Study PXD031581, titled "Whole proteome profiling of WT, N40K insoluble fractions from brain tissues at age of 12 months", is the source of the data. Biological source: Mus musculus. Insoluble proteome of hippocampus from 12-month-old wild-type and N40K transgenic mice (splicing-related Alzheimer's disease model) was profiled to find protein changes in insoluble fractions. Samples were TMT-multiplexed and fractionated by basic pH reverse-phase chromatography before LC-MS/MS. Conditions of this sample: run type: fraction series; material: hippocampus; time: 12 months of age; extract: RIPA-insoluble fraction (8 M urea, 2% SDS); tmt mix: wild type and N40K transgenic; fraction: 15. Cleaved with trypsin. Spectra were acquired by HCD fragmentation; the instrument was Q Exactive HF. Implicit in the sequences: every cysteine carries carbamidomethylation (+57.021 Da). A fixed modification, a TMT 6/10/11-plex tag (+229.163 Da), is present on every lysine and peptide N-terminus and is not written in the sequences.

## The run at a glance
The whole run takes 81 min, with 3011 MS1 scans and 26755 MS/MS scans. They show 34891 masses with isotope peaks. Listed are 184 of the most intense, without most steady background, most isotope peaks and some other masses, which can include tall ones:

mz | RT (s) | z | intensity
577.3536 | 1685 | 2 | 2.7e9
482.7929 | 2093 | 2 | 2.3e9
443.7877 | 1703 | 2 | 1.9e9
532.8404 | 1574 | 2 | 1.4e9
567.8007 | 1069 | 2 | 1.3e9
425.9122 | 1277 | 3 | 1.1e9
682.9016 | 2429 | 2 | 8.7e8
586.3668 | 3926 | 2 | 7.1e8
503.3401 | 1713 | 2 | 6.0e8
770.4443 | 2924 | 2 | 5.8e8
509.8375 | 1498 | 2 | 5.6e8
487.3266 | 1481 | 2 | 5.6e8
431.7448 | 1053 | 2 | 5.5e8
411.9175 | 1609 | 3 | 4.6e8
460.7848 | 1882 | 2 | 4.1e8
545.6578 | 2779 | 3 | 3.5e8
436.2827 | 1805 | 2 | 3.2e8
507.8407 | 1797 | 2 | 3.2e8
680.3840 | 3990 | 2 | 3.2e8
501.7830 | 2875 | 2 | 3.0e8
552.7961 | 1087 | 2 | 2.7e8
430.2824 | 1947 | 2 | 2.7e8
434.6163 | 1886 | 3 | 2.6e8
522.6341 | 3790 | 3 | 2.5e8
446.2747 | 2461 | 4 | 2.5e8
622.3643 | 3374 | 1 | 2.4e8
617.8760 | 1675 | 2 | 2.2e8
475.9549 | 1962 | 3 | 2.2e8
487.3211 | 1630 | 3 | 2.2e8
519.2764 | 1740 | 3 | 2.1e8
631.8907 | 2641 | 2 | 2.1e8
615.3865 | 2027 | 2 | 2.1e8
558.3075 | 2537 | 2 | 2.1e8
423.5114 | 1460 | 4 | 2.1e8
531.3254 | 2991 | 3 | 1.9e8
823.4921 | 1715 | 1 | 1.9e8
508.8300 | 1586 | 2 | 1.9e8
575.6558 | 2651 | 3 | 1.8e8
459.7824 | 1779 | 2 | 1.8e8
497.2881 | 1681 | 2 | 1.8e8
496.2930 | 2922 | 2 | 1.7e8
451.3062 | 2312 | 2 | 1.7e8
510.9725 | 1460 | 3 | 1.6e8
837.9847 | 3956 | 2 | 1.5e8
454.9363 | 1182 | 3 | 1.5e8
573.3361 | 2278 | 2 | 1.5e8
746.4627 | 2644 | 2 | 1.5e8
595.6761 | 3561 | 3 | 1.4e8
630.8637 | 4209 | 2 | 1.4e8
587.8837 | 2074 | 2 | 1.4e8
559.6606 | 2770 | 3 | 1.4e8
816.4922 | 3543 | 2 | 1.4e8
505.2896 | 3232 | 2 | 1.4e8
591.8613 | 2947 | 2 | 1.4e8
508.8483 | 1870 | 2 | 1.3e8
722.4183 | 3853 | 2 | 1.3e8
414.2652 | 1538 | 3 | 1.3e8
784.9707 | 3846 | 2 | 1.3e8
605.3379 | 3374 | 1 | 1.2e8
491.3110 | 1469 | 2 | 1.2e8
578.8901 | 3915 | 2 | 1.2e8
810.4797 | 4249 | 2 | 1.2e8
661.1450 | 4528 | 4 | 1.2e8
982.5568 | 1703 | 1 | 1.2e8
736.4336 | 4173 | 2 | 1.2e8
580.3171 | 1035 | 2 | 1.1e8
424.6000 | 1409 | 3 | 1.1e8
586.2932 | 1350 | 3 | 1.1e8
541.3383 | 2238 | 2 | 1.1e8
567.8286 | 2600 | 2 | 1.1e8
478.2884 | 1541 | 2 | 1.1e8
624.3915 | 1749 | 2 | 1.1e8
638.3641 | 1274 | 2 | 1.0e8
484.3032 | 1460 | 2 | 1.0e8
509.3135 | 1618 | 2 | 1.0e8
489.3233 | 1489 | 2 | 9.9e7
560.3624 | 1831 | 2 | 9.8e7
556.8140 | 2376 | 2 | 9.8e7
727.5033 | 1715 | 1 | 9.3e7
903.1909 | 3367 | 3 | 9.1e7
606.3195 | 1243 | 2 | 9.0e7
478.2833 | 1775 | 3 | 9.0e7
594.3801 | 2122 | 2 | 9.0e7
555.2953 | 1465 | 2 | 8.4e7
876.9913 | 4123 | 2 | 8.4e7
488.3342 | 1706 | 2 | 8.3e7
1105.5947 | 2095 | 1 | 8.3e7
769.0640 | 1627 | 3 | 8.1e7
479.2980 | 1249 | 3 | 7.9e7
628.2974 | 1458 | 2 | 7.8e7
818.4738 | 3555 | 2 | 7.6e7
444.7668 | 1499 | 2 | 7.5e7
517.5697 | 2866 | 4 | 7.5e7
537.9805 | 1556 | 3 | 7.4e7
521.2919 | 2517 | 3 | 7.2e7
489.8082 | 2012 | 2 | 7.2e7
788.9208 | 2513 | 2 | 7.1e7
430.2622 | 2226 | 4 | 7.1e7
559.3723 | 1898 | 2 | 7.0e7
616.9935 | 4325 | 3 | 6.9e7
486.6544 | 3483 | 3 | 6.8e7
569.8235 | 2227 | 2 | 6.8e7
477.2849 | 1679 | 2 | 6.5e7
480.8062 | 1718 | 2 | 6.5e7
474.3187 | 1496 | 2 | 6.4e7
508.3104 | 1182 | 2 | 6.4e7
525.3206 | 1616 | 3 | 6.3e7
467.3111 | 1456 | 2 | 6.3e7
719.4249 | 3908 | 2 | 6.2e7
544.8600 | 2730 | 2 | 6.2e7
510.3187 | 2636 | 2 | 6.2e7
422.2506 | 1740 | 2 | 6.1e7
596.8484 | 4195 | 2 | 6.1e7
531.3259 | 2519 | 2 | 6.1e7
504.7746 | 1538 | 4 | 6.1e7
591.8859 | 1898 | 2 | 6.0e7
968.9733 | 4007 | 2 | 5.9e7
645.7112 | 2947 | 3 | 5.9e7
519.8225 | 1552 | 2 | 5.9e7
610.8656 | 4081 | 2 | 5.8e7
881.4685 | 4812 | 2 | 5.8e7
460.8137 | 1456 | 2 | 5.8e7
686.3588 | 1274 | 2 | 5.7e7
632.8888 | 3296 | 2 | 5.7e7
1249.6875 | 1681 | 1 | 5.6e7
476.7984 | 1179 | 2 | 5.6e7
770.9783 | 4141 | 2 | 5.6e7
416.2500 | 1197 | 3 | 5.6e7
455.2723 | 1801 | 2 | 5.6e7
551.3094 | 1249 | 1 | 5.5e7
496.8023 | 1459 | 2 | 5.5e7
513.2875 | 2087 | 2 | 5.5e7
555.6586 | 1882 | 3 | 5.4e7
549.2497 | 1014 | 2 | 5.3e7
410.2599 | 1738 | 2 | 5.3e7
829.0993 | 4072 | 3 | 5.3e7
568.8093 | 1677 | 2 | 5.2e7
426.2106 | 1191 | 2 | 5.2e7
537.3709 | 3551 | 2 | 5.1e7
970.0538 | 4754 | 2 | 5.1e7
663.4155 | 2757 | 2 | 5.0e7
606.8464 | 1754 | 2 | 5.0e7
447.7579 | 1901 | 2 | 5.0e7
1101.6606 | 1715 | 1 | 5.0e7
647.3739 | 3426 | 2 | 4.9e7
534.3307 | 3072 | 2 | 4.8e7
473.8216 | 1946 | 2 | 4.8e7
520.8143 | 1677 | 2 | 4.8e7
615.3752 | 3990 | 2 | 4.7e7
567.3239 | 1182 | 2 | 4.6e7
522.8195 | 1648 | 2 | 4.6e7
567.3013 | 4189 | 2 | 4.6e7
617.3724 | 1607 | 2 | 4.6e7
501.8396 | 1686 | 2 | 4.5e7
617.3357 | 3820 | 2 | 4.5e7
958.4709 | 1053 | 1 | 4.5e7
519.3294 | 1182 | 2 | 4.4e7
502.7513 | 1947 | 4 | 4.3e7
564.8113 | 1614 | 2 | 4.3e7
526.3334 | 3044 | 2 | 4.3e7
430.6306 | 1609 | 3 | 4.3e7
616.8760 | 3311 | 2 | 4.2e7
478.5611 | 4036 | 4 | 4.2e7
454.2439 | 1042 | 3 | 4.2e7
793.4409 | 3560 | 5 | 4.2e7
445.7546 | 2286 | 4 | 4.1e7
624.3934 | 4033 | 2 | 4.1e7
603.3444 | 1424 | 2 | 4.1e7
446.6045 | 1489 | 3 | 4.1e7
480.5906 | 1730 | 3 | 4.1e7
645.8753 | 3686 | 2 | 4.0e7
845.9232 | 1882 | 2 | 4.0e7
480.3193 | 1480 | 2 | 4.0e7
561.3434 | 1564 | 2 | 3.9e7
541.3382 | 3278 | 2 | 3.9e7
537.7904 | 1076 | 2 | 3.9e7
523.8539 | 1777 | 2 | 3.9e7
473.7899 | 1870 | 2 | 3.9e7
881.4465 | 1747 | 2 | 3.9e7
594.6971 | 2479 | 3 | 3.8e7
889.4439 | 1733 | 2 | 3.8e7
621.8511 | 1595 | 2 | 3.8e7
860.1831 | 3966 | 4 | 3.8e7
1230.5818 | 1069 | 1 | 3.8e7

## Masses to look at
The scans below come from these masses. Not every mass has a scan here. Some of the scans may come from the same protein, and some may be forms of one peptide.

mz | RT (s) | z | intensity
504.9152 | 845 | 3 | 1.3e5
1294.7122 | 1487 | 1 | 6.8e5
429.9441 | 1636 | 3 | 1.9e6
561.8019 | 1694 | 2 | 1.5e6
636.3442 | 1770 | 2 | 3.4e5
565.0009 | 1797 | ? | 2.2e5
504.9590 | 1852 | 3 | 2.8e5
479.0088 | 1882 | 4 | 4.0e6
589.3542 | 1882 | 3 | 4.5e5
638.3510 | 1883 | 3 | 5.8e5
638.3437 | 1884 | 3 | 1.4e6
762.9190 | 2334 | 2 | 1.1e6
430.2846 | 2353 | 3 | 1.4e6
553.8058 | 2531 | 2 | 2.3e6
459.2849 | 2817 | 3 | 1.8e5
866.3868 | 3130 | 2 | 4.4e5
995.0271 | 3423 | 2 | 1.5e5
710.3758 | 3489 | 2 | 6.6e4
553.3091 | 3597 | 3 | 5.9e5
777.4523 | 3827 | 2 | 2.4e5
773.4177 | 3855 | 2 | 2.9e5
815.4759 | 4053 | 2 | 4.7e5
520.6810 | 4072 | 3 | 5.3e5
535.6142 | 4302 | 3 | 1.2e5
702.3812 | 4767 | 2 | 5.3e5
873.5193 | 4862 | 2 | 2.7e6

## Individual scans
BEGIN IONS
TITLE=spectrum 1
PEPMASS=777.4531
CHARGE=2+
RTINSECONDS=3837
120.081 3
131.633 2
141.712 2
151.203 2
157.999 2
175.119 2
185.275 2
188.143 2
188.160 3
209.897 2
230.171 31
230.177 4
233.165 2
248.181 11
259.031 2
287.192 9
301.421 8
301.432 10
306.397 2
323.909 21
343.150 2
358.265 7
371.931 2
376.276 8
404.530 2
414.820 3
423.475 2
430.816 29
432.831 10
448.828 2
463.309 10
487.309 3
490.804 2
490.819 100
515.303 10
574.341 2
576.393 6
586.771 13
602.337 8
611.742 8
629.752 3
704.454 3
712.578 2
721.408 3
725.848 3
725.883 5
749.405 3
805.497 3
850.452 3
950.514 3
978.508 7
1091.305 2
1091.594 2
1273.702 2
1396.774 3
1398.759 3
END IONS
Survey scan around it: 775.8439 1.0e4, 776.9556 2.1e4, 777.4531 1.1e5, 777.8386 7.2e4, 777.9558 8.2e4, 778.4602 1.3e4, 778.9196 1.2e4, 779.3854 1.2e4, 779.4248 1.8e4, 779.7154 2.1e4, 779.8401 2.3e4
Suggested sequence: GVESFTQISK
Certainty: very high, 99%
Source protein: Metabotropic glutamate receptor 7 (Grm7, Q68ED2)
Fragment assignments:
120.081 → F immonium
230.171 → tag ion
287.192 → b1
358.265 → a2
376.276 → y1
463.309 → y2
487.309 → a3
515.303 → b3
574.341 → a4
576.393 → y3
602.337 → b4
704.454 → y4
721.408 → a5
749.405 → b5
805.497 → y5
850.452 → b6
950.514 → a7
978.508 → b7
1091.594 → b8

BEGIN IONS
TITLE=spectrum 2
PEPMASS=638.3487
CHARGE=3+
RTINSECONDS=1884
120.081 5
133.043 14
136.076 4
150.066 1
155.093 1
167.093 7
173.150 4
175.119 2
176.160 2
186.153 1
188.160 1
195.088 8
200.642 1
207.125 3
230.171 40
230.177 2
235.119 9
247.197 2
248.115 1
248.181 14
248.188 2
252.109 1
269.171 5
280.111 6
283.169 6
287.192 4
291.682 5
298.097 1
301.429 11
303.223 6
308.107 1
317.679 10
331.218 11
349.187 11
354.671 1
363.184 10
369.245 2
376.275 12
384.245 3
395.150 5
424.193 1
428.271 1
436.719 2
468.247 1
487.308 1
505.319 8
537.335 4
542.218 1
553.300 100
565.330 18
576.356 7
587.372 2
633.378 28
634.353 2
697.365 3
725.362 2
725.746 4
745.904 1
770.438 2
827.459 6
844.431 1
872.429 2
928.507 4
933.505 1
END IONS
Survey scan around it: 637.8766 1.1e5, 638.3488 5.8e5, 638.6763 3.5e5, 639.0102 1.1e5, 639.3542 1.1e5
Suggested sequence: TPHCFLTGHGAEK
Certainty: high, 90%
Source protein: Isoaspartyl peptidase/L-asparaginase (Asrgl1, Q8C0M9)
Fragment assignments:
120.081 → F immonium
133.043 → C(cam) immonium
230.171 → tag ion
252.109 → int GHG
283.169 → b3^2+
303.223 → a1
331.218 → b1
363.184 → b4^2+
376.275 → y1
395.150 → int PHC
428.271 → b2
436.719 → b5^2+
487.308 → y2-H2O
505.319 → y2
537.335 → a3
542.218 → int PHCF
565.330 → b3
576.356 → y3
633.378 → y4
697.365 → a4
725.362 → b4
770.438 → y5
827.459 → y6
844.431 → a5
872.429 → b5
928.507 → y7

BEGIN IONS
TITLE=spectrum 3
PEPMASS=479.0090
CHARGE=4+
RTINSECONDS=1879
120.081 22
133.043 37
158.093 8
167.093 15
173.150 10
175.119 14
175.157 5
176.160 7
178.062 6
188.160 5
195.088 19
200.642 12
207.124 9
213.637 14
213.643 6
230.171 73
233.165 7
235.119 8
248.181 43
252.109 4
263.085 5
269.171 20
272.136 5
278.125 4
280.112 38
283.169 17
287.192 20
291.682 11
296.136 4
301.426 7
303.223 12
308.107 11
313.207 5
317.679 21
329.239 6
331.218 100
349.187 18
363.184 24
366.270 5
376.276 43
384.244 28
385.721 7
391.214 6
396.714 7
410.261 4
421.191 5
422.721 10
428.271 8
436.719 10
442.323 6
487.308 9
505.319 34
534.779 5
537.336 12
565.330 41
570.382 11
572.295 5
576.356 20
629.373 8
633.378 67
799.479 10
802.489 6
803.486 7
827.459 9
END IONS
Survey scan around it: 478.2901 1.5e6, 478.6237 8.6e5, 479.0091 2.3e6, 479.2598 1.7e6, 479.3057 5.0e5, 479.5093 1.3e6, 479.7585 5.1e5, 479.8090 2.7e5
Same neutral mass as scan 2, at another charge and at about the same time. Shared peaks include that scan's b3^2+, b4^2+, b5^2+, y1, y2, y3, y4 and y6.
Suggested sequence: TPHCFLTGHGAEK
Certainty: very high, 99%
Source protein: Isoaspartyl peptidase/L-asparaginase (Asrgl1, Q8C0M9)
Fragment assignments:
120.081 → F immonium
133.043 → C(cam) immonium
167.093 → int GH-CO
195.088 → int GH
207.124 → int PH-CO
230.171 → tag ion
235.119 → int PH
252.109 → int GHG
278.125 → int TGH-H2O
280.112 → int CF-CO
283.169 → b3^2+
296.136 → int TGH
303.223 → a1
308.107 → int CF
331.218 → b1
363.184 → b4^2+
376.276 → y1
385.721 → y5^2+
410.261 → b2-H2O
421.191 → int CFL
428.271 → b2
436.719 → b5^2+
487.308 → y2-H2O
505.319 → y2
534.779 → b7-H2O^2+
537.336 → a3
565.330 → b3
572.295 → b8^2+
576.356 → y3
633.378 → y4
827.459 → y6

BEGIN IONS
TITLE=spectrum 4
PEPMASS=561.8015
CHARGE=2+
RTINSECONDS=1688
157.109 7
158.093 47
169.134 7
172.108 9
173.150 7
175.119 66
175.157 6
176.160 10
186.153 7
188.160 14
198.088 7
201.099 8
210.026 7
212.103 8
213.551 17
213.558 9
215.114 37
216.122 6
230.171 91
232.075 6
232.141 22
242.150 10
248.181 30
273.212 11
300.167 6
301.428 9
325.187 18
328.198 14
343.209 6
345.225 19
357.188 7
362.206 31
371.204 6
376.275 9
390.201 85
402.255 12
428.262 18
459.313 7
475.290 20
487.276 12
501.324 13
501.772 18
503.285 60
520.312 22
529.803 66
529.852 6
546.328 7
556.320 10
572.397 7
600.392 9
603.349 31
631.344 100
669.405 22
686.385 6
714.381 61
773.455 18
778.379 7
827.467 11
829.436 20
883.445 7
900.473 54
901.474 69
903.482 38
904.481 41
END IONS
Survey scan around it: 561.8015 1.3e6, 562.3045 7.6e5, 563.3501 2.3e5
Suggested sequence: CLQM[+15.9949]IGR
Certainty: very high, 98%
Source protein: F-box only protein 41 (Fbxo41, Q6NS60)
Fragment assignments:
157.109 → y1-H2O
158.093 → y1-NH3
175.119 → y1
215.114 → y2-NH3
230.171 → tag ion
232.141 → y2
328.198 → y3-NH3
345.225 → y3
362.206 → a1
390.201 → b1
428.262 → y4-CH4SO
475.290 → a2
503.285 → b2
529.803 → prec-CH4SO^2+
556.320 → y5-CH4SO
603.349 → a3
631.344 → b3
669.405 → y6-CH4SO
714.381 → b4-CH4SO
778.379 → b4
827.467 → b5-CH4SO

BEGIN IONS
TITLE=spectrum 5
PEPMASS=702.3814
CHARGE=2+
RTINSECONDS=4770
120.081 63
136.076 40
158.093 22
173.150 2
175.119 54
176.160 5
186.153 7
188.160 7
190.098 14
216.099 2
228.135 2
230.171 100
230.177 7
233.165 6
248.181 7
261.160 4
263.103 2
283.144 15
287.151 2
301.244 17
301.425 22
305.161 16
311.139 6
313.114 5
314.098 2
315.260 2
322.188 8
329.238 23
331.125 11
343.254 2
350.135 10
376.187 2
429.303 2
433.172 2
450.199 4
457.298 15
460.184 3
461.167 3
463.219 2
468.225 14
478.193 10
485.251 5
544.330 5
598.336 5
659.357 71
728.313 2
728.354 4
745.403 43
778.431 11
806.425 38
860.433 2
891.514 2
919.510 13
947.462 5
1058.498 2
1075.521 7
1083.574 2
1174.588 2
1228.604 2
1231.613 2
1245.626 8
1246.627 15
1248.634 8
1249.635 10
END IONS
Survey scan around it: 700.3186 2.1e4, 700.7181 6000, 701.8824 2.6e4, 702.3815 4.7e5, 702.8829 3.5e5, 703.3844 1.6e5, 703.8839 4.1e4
Suggested sequence: VQSDFIYFR
Certainty: very high, 99%
Source protein: DENN domain-containing protein 11 (Dennd11, Q3UHG7)
Fragment assignments:
120.081 → F immonium
136.076 → Y immonium
158.093 → y1-NH3
175.119 → y1
216.099 → int QS
230.171 → tag ion
233.165 → int FI-CO
261.160 → int FI
263.103 → int DF
283.144 → int YF-CO
301.244 → a1
305.161 → y2-NH3
311.139 → int YF
313.114 → int QSD-H2O
322.188 → y2
329.238 → b1
331.125 → int QSD
350.135 → int SDF
376.187 → int DFI
429.303 → a2
457.298 → b2
463.219 → int SDFI
468.225 → y3-NH3
478.193 → int QSDF
485.251 → y3
544.330 → b3
598.336 → y4
659.357 → b4
745.403 → y5
778.431 → a5
806.425 → b5
860.433 → y6
891.514 → a6
919.510 → b6
947.462 → y7
1058.498 → y8-NH3
1075.521 → y8

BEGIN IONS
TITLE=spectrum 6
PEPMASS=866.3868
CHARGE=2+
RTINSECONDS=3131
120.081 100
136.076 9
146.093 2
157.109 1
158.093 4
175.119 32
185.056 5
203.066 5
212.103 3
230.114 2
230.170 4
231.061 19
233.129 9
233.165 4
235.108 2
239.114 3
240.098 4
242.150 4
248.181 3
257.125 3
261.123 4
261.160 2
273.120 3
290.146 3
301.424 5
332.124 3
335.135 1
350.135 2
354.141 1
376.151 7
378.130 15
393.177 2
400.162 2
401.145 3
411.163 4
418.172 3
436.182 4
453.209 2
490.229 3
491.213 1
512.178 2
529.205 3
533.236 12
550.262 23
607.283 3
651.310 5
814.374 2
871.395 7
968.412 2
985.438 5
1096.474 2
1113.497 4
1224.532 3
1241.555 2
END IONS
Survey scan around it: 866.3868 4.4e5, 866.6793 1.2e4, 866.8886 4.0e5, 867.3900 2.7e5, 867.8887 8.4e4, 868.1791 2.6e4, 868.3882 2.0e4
Suggested sequence: unidentified

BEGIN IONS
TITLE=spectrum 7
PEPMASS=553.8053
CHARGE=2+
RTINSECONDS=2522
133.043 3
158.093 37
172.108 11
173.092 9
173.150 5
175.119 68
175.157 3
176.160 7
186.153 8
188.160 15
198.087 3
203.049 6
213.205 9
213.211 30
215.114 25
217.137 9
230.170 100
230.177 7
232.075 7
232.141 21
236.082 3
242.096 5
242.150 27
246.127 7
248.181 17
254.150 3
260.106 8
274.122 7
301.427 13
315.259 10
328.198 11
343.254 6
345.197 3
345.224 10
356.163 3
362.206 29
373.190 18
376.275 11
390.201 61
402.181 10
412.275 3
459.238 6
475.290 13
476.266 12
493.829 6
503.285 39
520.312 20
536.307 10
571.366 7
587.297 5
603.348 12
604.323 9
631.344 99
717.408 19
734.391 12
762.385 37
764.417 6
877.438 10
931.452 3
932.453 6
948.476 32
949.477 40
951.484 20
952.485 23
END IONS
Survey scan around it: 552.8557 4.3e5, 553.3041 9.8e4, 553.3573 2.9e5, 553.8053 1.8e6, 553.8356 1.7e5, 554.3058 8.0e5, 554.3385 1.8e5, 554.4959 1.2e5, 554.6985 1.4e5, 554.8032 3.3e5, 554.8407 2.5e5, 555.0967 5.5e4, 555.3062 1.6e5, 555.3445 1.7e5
Against scan 4, this peptide measures about 15.99 Da lighter. The peaks in common include that scan's b1, b2, b3, y1, y2 and y3. Shifted by that mass: that scan's b4 to 762.385.
Suggested sequence: CLQMIGR
Certainty: very high, 99%
Source protein: F-box only protein 41 (Fbxo41, Q6NS60)
Fragment assignments:
133.043 → C(cam) immonium
158.093 → y1-NH3
175.119 → y1
215.114 → y2-NH3
230.170 → tag ion
232.141 → y2
242.150 → int LQ
260.106 → int QM
328.198 → y3-NH3
345.224 → y3
362.206 → a1
373.190 → int LQM
390.201 → b1
459.238 → y4-NH3
475.290 → a2
476.266 → y4
503.285 → b2
587.297 → y5-NH3
603.348 → a3
604.323 → y5
631.344 → b3
717.408 → y6
734.391 → a4
762.385 → b4

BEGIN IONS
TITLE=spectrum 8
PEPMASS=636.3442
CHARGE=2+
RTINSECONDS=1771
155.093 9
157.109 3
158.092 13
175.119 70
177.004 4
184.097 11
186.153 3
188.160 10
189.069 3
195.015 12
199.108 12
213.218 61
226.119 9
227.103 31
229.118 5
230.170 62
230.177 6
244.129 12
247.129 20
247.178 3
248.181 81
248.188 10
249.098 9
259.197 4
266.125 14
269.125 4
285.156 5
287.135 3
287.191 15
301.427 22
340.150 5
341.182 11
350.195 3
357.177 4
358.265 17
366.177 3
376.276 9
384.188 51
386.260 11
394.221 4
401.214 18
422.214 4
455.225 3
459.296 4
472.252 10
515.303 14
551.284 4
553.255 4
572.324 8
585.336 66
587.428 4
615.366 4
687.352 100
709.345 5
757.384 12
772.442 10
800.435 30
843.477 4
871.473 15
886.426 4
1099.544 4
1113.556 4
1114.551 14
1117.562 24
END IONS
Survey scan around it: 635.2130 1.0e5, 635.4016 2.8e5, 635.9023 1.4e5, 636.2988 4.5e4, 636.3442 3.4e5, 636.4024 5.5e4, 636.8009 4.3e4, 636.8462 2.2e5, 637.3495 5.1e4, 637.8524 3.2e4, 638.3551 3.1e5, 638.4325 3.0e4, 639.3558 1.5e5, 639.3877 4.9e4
Suggested sequence: GVEGDLAPER
Certainty: very high, 99%
Source protein: Papilin (Papln, Q9EPX2)
Fragment assignments:
157.109 → y1-H2O
158.092 → y1-NH3
175.119 → y1
199.108 → int PE-CO
227.103 → int PE
229.118 → int VE
230.170 → tag ion
259.197 → a1
287.135 → y2-NH3
287.191 → b1
357.177 → int GDLA
358.265 → a2
384.188 → y3-NH3
386.260 → b2
401.214 → y3
455.225 → y4-NH3
472.252 → y4
515.303 → b3
572.324 → b4
585.336 → y5
687.352 → b5
757.384 → y7
772.442 → a6
800.435 → b6
843.477 → a7
871.473 → b7
886.426 → y8

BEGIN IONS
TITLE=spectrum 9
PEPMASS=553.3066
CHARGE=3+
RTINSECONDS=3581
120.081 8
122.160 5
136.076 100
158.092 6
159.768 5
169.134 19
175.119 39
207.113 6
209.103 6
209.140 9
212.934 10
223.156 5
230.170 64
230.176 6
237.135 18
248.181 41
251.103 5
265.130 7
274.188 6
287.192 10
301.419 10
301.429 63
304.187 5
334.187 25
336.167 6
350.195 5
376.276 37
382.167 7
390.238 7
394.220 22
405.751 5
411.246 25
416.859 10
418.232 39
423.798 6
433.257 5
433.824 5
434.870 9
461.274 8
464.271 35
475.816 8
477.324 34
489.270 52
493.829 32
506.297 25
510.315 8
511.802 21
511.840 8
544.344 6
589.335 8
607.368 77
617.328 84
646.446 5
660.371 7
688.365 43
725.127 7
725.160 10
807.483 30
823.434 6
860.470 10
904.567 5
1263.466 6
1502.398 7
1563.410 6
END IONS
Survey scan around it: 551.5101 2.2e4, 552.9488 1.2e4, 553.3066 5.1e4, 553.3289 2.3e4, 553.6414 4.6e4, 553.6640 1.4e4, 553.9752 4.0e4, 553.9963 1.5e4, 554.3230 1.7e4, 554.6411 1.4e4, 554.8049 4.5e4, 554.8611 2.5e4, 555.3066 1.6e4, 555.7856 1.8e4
Suggested sequence: GMAQAYSLPVHVR
Certainty: very high, 99%
Source protein: Junctional cadherin 5-associated protein (Jcad, Q5DTX6)
Fragment assignments:
136.076 → Y immonium
158.092 → y1-NH3
175.119 → y1
209.140 → int VH-CO
230.170 → tag ion
237.135 → int VH
251.103 → int YS
274.188 → y2
287.192 → b1
304.187 → y5^2+
334.187 → int PVH
390.238 → a2
394.220 → y3-NH3
411.246 → y3
418.232 → b2
433.257 → int PVHV
461.274 → a3
489.270 → b3
510.315 → y4
589.335 → a4
607.368 → y5
617.328 → b4
660.371 → a5
688.365 → b5
807.483 → y7

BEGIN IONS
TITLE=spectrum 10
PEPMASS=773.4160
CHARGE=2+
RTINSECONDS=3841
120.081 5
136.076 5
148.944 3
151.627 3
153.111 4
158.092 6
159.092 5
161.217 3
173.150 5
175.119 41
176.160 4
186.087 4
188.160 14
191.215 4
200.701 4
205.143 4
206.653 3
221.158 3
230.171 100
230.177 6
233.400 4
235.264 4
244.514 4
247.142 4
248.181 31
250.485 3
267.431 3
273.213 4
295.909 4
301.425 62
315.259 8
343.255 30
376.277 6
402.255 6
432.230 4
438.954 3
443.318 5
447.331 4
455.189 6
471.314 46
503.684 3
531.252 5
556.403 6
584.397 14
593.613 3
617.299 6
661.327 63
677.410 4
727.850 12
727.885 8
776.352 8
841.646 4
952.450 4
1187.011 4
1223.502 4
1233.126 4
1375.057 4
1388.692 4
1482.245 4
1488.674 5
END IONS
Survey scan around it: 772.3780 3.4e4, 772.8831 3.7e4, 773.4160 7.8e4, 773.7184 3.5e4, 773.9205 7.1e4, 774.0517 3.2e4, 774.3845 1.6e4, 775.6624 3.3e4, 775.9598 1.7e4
Suggested sequence: LQIWDTAGQER
Certainty: very low, 30%
Close rivals: LQLWDTAGQER - very low, 30%; IQIWDTAGQER - very low, 10%
Source protein: Ras-related protein Rab-14 (Rab14, Q91V41) (or a close relative), if the peptide is right
Fragment assignments for the first candidate:
158.092 → y1-NH3
159.092 → W immonium
175.119 → y1
230.171 → tag ion
315.259 → a1
343.255 → b1
443.318 → a2
471.314 → b2
556.403 → a3
584.397 → b3
661.327 → y6
776.352 → y7

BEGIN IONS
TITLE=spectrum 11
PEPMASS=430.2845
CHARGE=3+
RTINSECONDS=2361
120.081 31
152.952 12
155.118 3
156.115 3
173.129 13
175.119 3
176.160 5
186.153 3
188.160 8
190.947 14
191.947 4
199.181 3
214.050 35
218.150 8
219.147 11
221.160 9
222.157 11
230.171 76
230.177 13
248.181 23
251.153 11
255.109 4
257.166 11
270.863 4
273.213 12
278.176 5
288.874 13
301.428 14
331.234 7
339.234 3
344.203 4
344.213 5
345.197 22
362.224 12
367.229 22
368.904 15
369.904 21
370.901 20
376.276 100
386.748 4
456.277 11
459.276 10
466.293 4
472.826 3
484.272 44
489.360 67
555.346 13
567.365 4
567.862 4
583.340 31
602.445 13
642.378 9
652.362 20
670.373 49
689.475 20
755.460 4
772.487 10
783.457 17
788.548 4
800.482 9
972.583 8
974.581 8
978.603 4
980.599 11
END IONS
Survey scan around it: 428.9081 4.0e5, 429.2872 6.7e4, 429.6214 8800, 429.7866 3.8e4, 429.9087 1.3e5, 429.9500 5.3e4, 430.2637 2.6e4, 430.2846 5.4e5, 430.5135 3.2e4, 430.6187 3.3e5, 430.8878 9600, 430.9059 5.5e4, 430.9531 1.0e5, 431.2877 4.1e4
Suggested sequence: DRVSLIK
Certainty: very high, 99%
Source protein: Serine/threonine-protein kinase WNK1 (Wnk1, P83741)
Fragment assignments:
230.171 → tag ion
251.153 → b2^2+
344.203 → b4^2+
345.197 → b1
376.276 → y1
472.826 → y6^2+
484.272 → b2-NH3
489.360 → y2
583.340 → b3-NH3
602.445 → y3
670.373 → b4-NH3
689.475 → y4
772.487 → a5
783.457 → b5-NH3
788.548 → y5
800.482 → b5

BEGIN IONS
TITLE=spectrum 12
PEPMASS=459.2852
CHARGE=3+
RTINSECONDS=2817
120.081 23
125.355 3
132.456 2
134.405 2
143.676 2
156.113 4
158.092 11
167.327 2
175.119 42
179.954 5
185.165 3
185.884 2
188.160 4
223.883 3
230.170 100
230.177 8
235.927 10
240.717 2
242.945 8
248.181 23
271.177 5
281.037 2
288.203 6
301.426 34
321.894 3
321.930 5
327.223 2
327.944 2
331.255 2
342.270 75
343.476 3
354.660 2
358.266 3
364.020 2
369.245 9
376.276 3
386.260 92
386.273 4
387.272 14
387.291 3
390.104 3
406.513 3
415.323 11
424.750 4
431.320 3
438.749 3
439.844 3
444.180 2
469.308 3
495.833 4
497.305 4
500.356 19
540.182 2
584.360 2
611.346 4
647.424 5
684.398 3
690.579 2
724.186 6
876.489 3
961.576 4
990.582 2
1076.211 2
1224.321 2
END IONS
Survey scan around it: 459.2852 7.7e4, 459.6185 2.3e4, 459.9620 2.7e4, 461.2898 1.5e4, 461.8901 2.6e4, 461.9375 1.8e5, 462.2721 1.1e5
Suggested sequence: RQNTFLVLR
Certainty: very high, 99%
Source protein: Aspartate--tRNA ligase, mitochondrial (Dars2, Q8BIP0)
Fragment assignments:
120.081 → F immonium
158.092 → y1-NH3
175.119 → y1
230.170 → tag ion
271.177 → y2-NH3
288.203 → y2
386.273 → b1
387.272 → y3
438.749 → b5^2+
497.305 → b2-NH3
500.356 → y4
611.346 → b3-NH3
647.424 → y5
876.489 → b5
990.582 → y8

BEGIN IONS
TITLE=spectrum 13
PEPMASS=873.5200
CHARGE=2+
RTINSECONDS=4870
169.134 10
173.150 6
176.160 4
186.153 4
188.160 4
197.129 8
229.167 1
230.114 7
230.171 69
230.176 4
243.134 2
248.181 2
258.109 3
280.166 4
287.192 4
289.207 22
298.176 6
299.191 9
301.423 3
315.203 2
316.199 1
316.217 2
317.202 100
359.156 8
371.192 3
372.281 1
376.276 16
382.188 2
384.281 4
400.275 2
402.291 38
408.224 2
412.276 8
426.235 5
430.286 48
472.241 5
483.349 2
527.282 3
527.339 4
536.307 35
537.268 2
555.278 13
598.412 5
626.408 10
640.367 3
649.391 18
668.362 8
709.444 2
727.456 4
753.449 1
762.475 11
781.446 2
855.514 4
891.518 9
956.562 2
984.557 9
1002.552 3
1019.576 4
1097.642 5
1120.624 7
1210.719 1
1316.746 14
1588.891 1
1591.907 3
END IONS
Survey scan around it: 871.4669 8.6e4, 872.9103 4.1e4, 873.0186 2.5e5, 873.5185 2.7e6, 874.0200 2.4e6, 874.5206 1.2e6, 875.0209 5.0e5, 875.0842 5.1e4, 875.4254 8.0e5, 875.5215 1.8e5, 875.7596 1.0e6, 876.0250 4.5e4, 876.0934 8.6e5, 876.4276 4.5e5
Suggested sequence: SIPVTQELICK
Certainty: very high, 99%
Source protein: Inositol 1,4,5-trisphosphate-gated calcium channel ITPR1 (Itpr1, P11881)
Fragment assignments:
169.134 → int PV-CO
197.129 → int PV
230.114 → int TQ
230.171 → tag ion
243.134 → int EL
258.109 → int QE
280.166 → int PVT-H2O
289.207 → a1
298.176 → int PVT
317.202 → b1
359.156 → int TQE
371.192 → int QEL
376.276 → y1
402.291 → a2
412.276 → b2-H2O
426.235 → int PVTQ
430.286 → b2
472.241 → int TQEL
527.339 → b3
536.307 → y2
555.278 → int PVTQE
598.412 → a4
626.408 → b4
649.391 → y3
668.362 → int PVTQEL
709.444 → b5-H2O
727.456 → b5
762.475 → y4
855.514 → b6
891.518 → y5
956.562 → a7
984.557 → b7
1002.552 → y6-NH3
1019.576 → y6
1097.642 → b8
1120.624 → y7
1210.719 → b9
1316.746 → y9

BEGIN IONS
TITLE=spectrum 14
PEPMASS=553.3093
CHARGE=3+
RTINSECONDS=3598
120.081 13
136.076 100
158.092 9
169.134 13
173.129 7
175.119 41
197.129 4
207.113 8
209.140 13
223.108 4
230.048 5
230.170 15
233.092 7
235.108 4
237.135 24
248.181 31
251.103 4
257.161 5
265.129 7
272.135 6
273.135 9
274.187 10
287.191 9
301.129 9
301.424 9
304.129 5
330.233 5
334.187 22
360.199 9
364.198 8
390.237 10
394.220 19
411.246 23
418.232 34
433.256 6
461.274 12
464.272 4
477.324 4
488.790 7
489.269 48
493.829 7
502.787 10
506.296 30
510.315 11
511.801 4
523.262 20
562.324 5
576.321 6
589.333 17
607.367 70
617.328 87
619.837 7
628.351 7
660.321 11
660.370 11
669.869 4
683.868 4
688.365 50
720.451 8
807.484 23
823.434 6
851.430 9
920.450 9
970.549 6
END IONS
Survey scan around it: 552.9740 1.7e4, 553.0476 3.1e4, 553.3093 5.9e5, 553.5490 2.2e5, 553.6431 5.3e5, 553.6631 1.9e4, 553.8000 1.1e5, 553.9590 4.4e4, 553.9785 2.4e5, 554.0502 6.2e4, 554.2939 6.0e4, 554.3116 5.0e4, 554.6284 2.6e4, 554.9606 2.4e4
The same precursor as scan 9 and at about the same time. Recurring here: scan 9's b4, b5, y1, y2, y3, y4, y5 and y7.
Suggested sequence: GMAQAYSLPVHVR
Certainty: very high, 99%
Source protein: Junctional cadherin 5-associated protein (Jcad, Q5DTX6)
Fragment assignments:
136.076 → Y immonium
158.092 → y1-NH3
169.134 → int PV-CO
175.119 → y1
197.129 → int PV
207.113 → int AY-CO
209.140 → int VH-CO
223.108 → int YS-CO
230.170 → tag ion
233.092 → int YS-H2O
235.108 → int AY
237.135 → int VH
251.103 → int YS
257.161 → y2-NH3
274.187 → y2
287.191 → b1
334.187 → int PVH
390.237 → a2
394.220 → y3-NH3
411.246 → y3
418.232 → b2
433.256 → int PVHV
461.274 → a3
489.269 → b3
510.315 → y4
576.321 → y10-H2O^2+
589.333 → a4
607.367 → y5
617.328 → b4
660.370 → a5
688.365 → b5
720.451 → y6
807.484 → y7
823.434 → a6
851.430 → b6
920.450 → b7-H2O
970.549 → y8

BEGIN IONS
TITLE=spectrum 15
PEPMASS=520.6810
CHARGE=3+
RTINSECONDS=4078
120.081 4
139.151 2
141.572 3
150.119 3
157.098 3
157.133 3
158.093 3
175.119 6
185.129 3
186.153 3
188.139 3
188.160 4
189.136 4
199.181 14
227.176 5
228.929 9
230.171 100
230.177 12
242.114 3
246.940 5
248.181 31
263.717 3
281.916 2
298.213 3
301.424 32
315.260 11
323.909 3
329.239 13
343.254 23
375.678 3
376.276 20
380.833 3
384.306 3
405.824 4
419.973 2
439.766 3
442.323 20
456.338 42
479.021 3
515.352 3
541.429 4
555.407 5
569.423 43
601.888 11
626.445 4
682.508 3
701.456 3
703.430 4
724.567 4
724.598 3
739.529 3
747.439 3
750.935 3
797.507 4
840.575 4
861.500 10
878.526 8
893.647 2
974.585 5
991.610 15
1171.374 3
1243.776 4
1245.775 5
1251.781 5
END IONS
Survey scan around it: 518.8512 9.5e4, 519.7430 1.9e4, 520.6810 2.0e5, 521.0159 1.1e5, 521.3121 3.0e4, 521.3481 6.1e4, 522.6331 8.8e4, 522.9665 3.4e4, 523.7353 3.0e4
Suggested sequence: LLIIGTTSRK
Certainty: very high, 99%
Source protein: Vesicle-fusing ATPase (Nsf, P46460)
Fragment assignments:
230.171 → tag ion
315.260 → a1
343.254 → b1
376.276 → y1
439.766 → y6^2+
456.338 → b2
515.352 → y2-NH3
541.429 → a3
569.423 → b3
682.508 → b4
703.430 → y4-NH3
739.529 → b5
840.575 → b6
861.500 → y6-NH3
878.526 → y6
974.585 → y7-NH3
991.610 → y7

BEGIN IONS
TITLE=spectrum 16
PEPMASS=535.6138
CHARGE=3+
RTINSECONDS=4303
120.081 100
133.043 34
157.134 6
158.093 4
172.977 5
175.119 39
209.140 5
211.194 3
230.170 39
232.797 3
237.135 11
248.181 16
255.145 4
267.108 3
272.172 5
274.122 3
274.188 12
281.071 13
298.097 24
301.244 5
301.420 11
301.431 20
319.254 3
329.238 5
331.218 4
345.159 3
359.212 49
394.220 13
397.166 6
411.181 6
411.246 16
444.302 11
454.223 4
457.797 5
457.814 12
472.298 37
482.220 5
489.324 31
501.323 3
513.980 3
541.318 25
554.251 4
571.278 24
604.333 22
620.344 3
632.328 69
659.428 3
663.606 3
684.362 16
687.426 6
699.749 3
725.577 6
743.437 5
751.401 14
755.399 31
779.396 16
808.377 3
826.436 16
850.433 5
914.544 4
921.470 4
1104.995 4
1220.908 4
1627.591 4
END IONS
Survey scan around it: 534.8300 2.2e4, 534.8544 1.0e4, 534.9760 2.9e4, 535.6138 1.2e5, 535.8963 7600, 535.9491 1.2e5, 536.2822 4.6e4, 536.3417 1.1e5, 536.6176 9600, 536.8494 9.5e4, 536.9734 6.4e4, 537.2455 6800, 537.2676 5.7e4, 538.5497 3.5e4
Suggested sequence: ELCFAALCHVR
Certainty: very high, 99%
Source protein: AP-4 complex subunit beta-1 (Ap4b1, Q9WV76)
Fragment assignments:
120.081 → F immonium
133.043 → C(cam) immonium
158.093 → y1-NH3
175.119 → y1
209.140 → int HV-CO
230.170 → tag ion
237.135 → int HV
274.122 → int LC
274.188 → y2
298.097 → int CH
331.218 → a1
345.159 → int ALC
359.212 → b1
394.220 → y3-NH3
397.166 → int CHV
411.181 → int LCH
411.246 → y3
444.302 → a2
472.298 → b2
482.220 → int ALCH
554.251 → y4-NH3
571.278 → y4
604.333 → a3
632.328 → b3
684.362 → y5
751.401 → a4
755.399 → y6
779.396 → b4
826.436 → y7
850.433 → b5
921.470 → b6

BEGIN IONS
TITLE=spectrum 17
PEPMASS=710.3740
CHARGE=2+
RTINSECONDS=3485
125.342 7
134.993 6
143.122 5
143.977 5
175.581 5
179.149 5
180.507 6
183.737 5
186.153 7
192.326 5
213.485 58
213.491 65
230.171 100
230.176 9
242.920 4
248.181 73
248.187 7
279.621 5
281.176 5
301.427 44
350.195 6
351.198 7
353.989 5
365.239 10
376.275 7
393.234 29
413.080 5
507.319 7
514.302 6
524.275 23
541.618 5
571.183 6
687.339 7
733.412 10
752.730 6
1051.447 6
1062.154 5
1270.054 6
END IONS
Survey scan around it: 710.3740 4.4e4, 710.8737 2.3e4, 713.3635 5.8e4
Suggested sequence: YMYPEMK
Certainty: very high, 98%
Source protein: DENN domain-containing protein 11 (Dennd11, Q3UHG7)
Fragment assignments:
230.171 → tag ion
365.239 → a1
376.275 → y1
393.234 → b1
507.319 → y2
524.275 → b2
687.339 → b3
733.412 → y4

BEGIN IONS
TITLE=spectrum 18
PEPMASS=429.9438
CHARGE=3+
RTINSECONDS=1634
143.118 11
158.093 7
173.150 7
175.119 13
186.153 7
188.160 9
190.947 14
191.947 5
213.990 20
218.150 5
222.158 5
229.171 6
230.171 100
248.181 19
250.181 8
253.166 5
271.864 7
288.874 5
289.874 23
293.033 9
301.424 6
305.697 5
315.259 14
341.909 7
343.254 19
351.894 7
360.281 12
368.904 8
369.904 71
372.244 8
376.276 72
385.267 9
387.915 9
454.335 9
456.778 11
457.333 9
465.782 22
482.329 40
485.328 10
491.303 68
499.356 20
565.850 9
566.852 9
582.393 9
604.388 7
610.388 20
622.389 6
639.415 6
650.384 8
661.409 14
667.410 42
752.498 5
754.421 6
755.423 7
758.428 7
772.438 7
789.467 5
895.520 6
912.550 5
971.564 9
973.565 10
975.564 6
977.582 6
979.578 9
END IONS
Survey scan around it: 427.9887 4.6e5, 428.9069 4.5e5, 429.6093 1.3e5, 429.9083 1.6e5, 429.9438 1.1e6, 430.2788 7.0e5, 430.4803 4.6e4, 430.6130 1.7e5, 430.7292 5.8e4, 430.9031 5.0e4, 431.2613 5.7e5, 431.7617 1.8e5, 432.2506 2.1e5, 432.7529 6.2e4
Suggested sequence: LRQGIDK
Certainty: very high, 99%
Source protein: Rab GTPase-activating protein 1 (Rabgap1, A2AWA9)
Fragment assignments:
230.171 → tag ion
250.181 → b2^2+
305.697 → b3-NH3^2+
315.259 → a1
343.254 → b1
376.276 → y1
456.778 → b6^2+
482.329 → b2-NH3
491.303 → y2
499.356 → b2
604.388 → y3
610.388 → b3-NH3
661.409 → y4
667.410 → b4-NH3
772.438 → y5-NH3
789.467 → y5
895.520 → b6-NH3
912.550 → b6

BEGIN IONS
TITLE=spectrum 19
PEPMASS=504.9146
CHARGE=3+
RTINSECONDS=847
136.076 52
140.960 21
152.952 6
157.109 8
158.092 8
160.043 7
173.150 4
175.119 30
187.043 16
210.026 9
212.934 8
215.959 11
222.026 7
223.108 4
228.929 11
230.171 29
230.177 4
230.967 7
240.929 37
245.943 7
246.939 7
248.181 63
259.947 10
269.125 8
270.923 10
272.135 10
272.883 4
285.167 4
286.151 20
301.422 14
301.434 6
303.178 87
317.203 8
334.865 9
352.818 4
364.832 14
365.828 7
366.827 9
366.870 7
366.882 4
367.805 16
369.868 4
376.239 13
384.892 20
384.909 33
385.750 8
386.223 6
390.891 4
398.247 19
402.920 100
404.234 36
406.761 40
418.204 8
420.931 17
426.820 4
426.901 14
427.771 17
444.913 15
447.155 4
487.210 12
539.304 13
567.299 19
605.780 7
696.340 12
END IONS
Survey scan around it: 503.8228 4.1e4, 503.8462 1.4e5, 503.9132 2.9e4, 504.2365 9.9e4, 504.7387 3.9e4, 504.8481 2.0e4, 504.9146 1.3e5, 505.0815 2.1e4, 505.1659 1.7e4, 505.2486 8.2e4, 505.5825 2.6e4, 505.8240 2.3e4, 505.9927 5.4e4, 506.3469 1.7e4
Suggested sequence: SSYEQDRDQR
Certainty: very high, 99%
Source protein: Stabilizer of axonemal microtubules 4 (Saxo4, Q148A4)
Fragment assignments:
136.076 → Y immonium
157.109 → y1-H2O
158.092 → y1-NH3
175.119 → y1
230.171 → tag ion
285.167 → y2-H2O
286.151 → y2-NH3
303.178 → y2
317.203 → b1
376.239 → a2
386.223 → b2-H2O
404.234 → b2
418.204 → y3
539.304 → a3
567.299 → b3
605.780 → b8^2+
696.340 → b4

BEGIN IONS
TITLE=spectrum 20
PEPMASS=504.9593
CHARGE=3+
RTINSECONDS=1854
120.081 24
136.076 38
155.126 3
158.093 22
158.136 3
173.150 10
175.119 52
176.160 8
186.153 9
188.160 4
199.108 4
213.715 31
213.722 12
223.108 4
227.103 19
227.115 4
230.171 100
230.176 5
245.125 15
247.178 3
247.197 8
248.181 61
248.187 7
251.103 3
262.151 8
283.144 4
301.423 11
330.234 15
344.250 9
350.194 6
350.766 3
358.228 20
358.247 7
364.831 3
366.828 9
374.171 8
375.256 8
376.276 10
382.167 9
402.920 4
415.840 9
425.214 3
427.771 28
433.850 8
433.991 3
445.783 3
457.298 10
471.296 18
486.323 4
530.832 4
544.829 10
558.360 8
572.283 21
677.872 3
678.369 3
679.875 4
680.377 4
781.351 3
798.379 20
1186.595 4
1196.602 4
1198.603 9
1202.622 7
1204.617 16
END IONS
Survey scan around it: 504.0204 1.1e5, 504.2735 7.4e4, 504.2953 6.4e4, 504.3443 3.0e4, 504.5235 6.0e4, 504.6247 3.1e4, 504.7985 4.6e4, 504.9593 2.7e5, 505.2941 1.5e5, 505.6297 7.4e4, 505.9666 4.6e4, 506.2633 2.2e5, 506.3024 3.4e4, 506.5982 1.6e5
Suggested sequence: QKPEFYSR
Certainty: very high, 99%
Source protein: Pleckstrin homology-like domain family B member 2 (Phldb2, Q8K1N2)
Fragment assignments:
120.081 → F immonium
136.076 → Y immonium
158.093 → y1-NH3
175.119 → y1
230.171 → tag ion
245.125 → y2-NH3
262.151 → y2
330.234 → a1
358.228 → b1
358.247 → b2^2+
374.171 → int PEF
425.214 → y3
471.296 → b4^2+
544.829 → b5^2+
572.283 → y4
781.351 → y6-NH3
798.379 → y6

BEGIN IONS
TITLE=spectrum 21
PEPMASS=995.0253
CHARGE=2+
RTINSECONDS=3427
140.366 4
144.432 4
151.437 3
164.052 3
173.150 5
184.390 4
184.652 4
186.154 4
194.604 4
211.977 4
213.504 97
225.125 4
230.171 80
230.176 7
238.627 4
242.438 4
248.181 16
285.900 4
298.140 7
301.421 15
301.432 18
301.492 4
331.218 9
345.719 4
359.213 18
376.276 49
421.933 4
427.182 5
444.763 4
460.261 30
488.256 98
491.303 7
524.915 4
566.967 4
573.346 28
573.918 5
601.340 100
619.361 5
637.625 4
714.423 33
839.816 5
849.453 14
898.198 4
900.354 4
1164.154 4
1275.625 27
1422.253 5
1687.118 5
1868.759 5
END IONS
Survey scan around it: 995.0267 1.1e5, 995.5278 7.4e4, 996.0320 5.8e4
Suggested sequence: EELLPAEETEQDK
Certainty: very high, 99%
Source protein: Inositol 1,4,5-trisphosphate-gated calcium channel ITPR1 (Itpr1, P11881)
Fragment assignments:
230.171 → tag ion
298.140 → int PAE
331.218 → a1
359.213 → b1
376.276 → y1
427.182 → int PAEE
460.261 → a2
488.256 → b2
491.303 → y2
573.346 → a3
601.340 → b3
619.361 → y3
714.423 → b4
849.453 → y5
1275.625 → y9

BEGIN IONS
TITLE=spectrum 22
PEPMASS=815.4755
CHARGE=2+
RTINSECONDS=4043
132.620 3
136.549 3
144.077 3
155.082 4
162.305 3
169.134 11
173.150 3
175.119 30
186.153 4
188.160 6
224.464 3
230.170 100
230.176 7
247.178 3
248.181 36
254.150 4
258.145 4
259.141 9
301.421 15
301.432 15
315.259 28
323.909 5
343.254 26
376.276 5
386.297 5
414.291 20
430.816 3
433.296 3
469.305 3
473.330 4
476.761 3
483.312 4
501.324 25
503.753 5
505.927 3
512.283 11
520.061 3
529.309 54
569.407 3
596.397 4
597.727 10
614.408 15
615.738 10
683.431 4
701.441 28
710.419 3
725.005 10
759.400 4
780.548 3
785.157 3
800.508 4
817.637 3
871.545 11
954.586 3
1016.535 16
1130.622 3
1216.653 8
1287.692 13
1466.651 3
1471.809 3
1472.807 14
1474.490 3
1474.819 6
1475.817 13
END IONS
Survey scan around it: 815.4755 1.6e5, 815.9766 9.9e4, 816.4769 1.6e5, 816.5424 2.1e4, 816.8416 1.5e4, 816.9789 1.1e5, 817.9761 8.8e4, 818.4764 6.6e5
Suggested sequence: LASISVATEGPVTR
Certainty: very high, 99%
Source protein: Cortactin-binding protein 2 (Cttnbp2, B9EJA2)
Fragment assignments:
155.082 → int GP
175.119 → y1
230.170 → tag ion
254.150 → int GPV
258.145 → int SVA
259.141 → y2-NH3
315.259 → a1
343.254 → b1
386.297 → a2
414.291 → b2
473.330 → a3
483.312 → b3-H2O
501.324 → b3
512.283 → y5-NH3
529.309 → y5
596.397 → b4-H2O
614.408 → b4
683.431 → b5-H2O
701.441 → b5
759.400 → y7
800.508 → b6
871.545 → b7
954.586 → b8-H2O
1016.535 → y10
1216.653 → y12
1287.692 → y13

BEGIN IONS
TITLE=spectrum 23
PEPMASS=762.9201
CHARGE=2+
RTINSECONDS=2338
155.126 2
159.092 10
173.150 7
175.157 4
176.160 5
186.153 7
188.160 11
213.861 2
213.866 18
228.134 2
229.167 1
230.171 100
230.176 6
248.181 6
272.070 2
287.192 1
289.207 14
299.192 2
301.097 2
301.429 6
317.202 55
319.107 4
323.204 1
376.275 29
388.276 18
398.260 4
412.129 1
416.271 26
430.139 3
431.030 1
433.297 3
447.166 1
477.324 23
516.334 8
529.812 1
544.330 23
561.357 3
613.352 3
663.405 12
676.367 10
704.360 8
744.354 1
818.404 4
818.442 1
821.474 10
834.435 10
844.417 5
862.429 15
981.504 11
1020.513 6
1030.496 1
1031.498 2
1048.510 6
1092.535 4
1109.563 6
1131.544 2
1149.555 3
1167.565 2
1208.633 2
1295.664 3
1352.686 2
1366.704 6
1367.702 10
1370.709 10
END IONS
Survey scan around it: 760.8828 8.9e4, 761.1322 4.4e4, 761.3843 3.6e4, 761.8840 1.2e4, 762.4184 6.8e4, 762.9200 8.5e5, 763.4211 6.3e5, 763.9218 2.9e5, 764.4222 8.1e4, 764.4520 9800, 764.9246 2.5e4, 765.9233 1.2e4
Suggested sequence: SVQCGTWTK
Certainty: very high, 99%
Source protein: Neuropilin and tolloid-like protein 1 (Neto1, Q8R4I7)
Fragment assignments:
159.092 → W immonium
228.134 → int VQ
230.171 → tag ion
289.207 → a1
301.097 → int CGT-H2O
317.202 → b1
319.107 → int CGT
376.275 → y1
388.276 → a2
398.260 → b2-H2O
416.271 → b2
447.166 → int QCGT
477.324 → y2
516.334 → a3
544.330 → b3
663.405 → y3
676.367 → a4
704.360 → b4
744.354 → b5-NH3
821.474 → y5
834.435 → a6
844.417 → b6-H2O
862.429 → b6
981.504 → y6
1020.513 → a7
1030.496 → b7-H2O
1031.498 → b7-H2O iso1
1048.510 → b7
1092.535 → y7-NH3
1109.563 → y7
1131.544 → b8-H2O
1149.555 → b8
1208.633 → y8

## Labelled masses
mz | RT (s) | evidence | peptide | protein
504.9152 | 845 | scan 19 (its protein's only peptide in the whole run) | SSYEQDRDQR | Saxo4 (rests on one peptide)
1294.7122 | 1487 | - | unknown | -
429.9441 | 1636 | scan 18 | LRQGIDK | Rabgap1
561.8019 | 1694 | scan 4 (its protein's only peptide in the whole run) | CLQM[+15.9949]IGR | Fbxo41 (rests on one peptide)
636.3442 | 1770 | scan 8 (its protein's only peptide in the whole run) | GVEGDLAPER | Papln (rests on one peptide)
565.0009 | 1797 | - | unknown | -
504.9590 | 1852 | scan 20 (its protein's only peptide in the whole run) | QKPEFYSR | Phldb2 (rests on one peptide)
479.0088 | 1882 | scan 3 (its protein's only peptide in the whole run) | TPHCFLTGHGAEK | Asrgl1 (rests on one peptide)
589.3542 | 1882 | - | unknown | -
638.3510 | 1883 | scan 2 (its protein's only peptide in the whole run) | TPHCFLTGHGAEK | Asrgl1 (rests on one peptide)
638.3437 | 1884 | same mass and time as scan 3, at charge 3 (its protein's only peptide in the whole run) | TPHCFLTGHGAEK | Asrgl1 (rests on one peptide)
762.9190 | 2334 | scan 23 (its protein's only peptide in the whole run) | SVQCGTWTK | Neto1 (rests on one peptide)
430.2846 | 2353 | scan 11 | DRVSLIK | Wnk1
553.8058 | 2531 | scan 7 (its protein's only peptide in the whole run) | CLQMIGR | Fbxo41 (rests on one peptide)
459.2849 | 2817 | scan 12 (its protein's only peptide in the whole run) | RQNTFLVLR | Dars2 (rests on one peptide)
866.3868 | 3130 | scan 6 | unknown | -
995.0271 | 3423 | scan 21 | EELLPAEETEQDK | Itpr1
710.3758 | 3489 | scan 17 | YMYPEMK | Dennd11
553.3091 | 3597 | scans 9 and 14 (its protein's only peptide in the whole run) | GMAQAYSLPVHVR | Jcad (rests on one peptide)
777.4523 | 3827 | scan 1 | GVESFTQISK | Grm7
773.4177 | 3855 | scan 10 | LQIWDTAGQER (only a guess) | Rab14 (or a close relative), if the peptide is right
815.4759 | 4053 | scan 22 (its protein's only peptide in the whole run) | LASISVATEGPVTR | Cttnbp2 (rests on one peptide)
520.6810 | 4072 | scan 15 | LLIIGTTSRK | Nsf
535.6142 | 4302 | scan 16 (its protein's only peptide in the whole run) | ELCFAALCHVR | Ap4b1 (rests on one peptide)
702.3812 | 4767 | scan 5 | VQSDFIYFR | Dennd11
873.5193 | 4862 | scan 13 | SIPVTQELICK | Itpr1

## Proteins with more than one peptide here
- Scans 5 and 17: 2 peptides of DENN domain-containing protein 11 (Dennd11, Q3UHG7). These scans cover residues 118-126 and 221-227 of its 455 residues.
- Scans 13 and 21: 2 peptides of Inositol 1,4,5-trisphosphate-gated calcium channel ITPR1 (Itpr1, P11881). These scans cover residues 644-654 and 2511-2523 of its 2749 residues.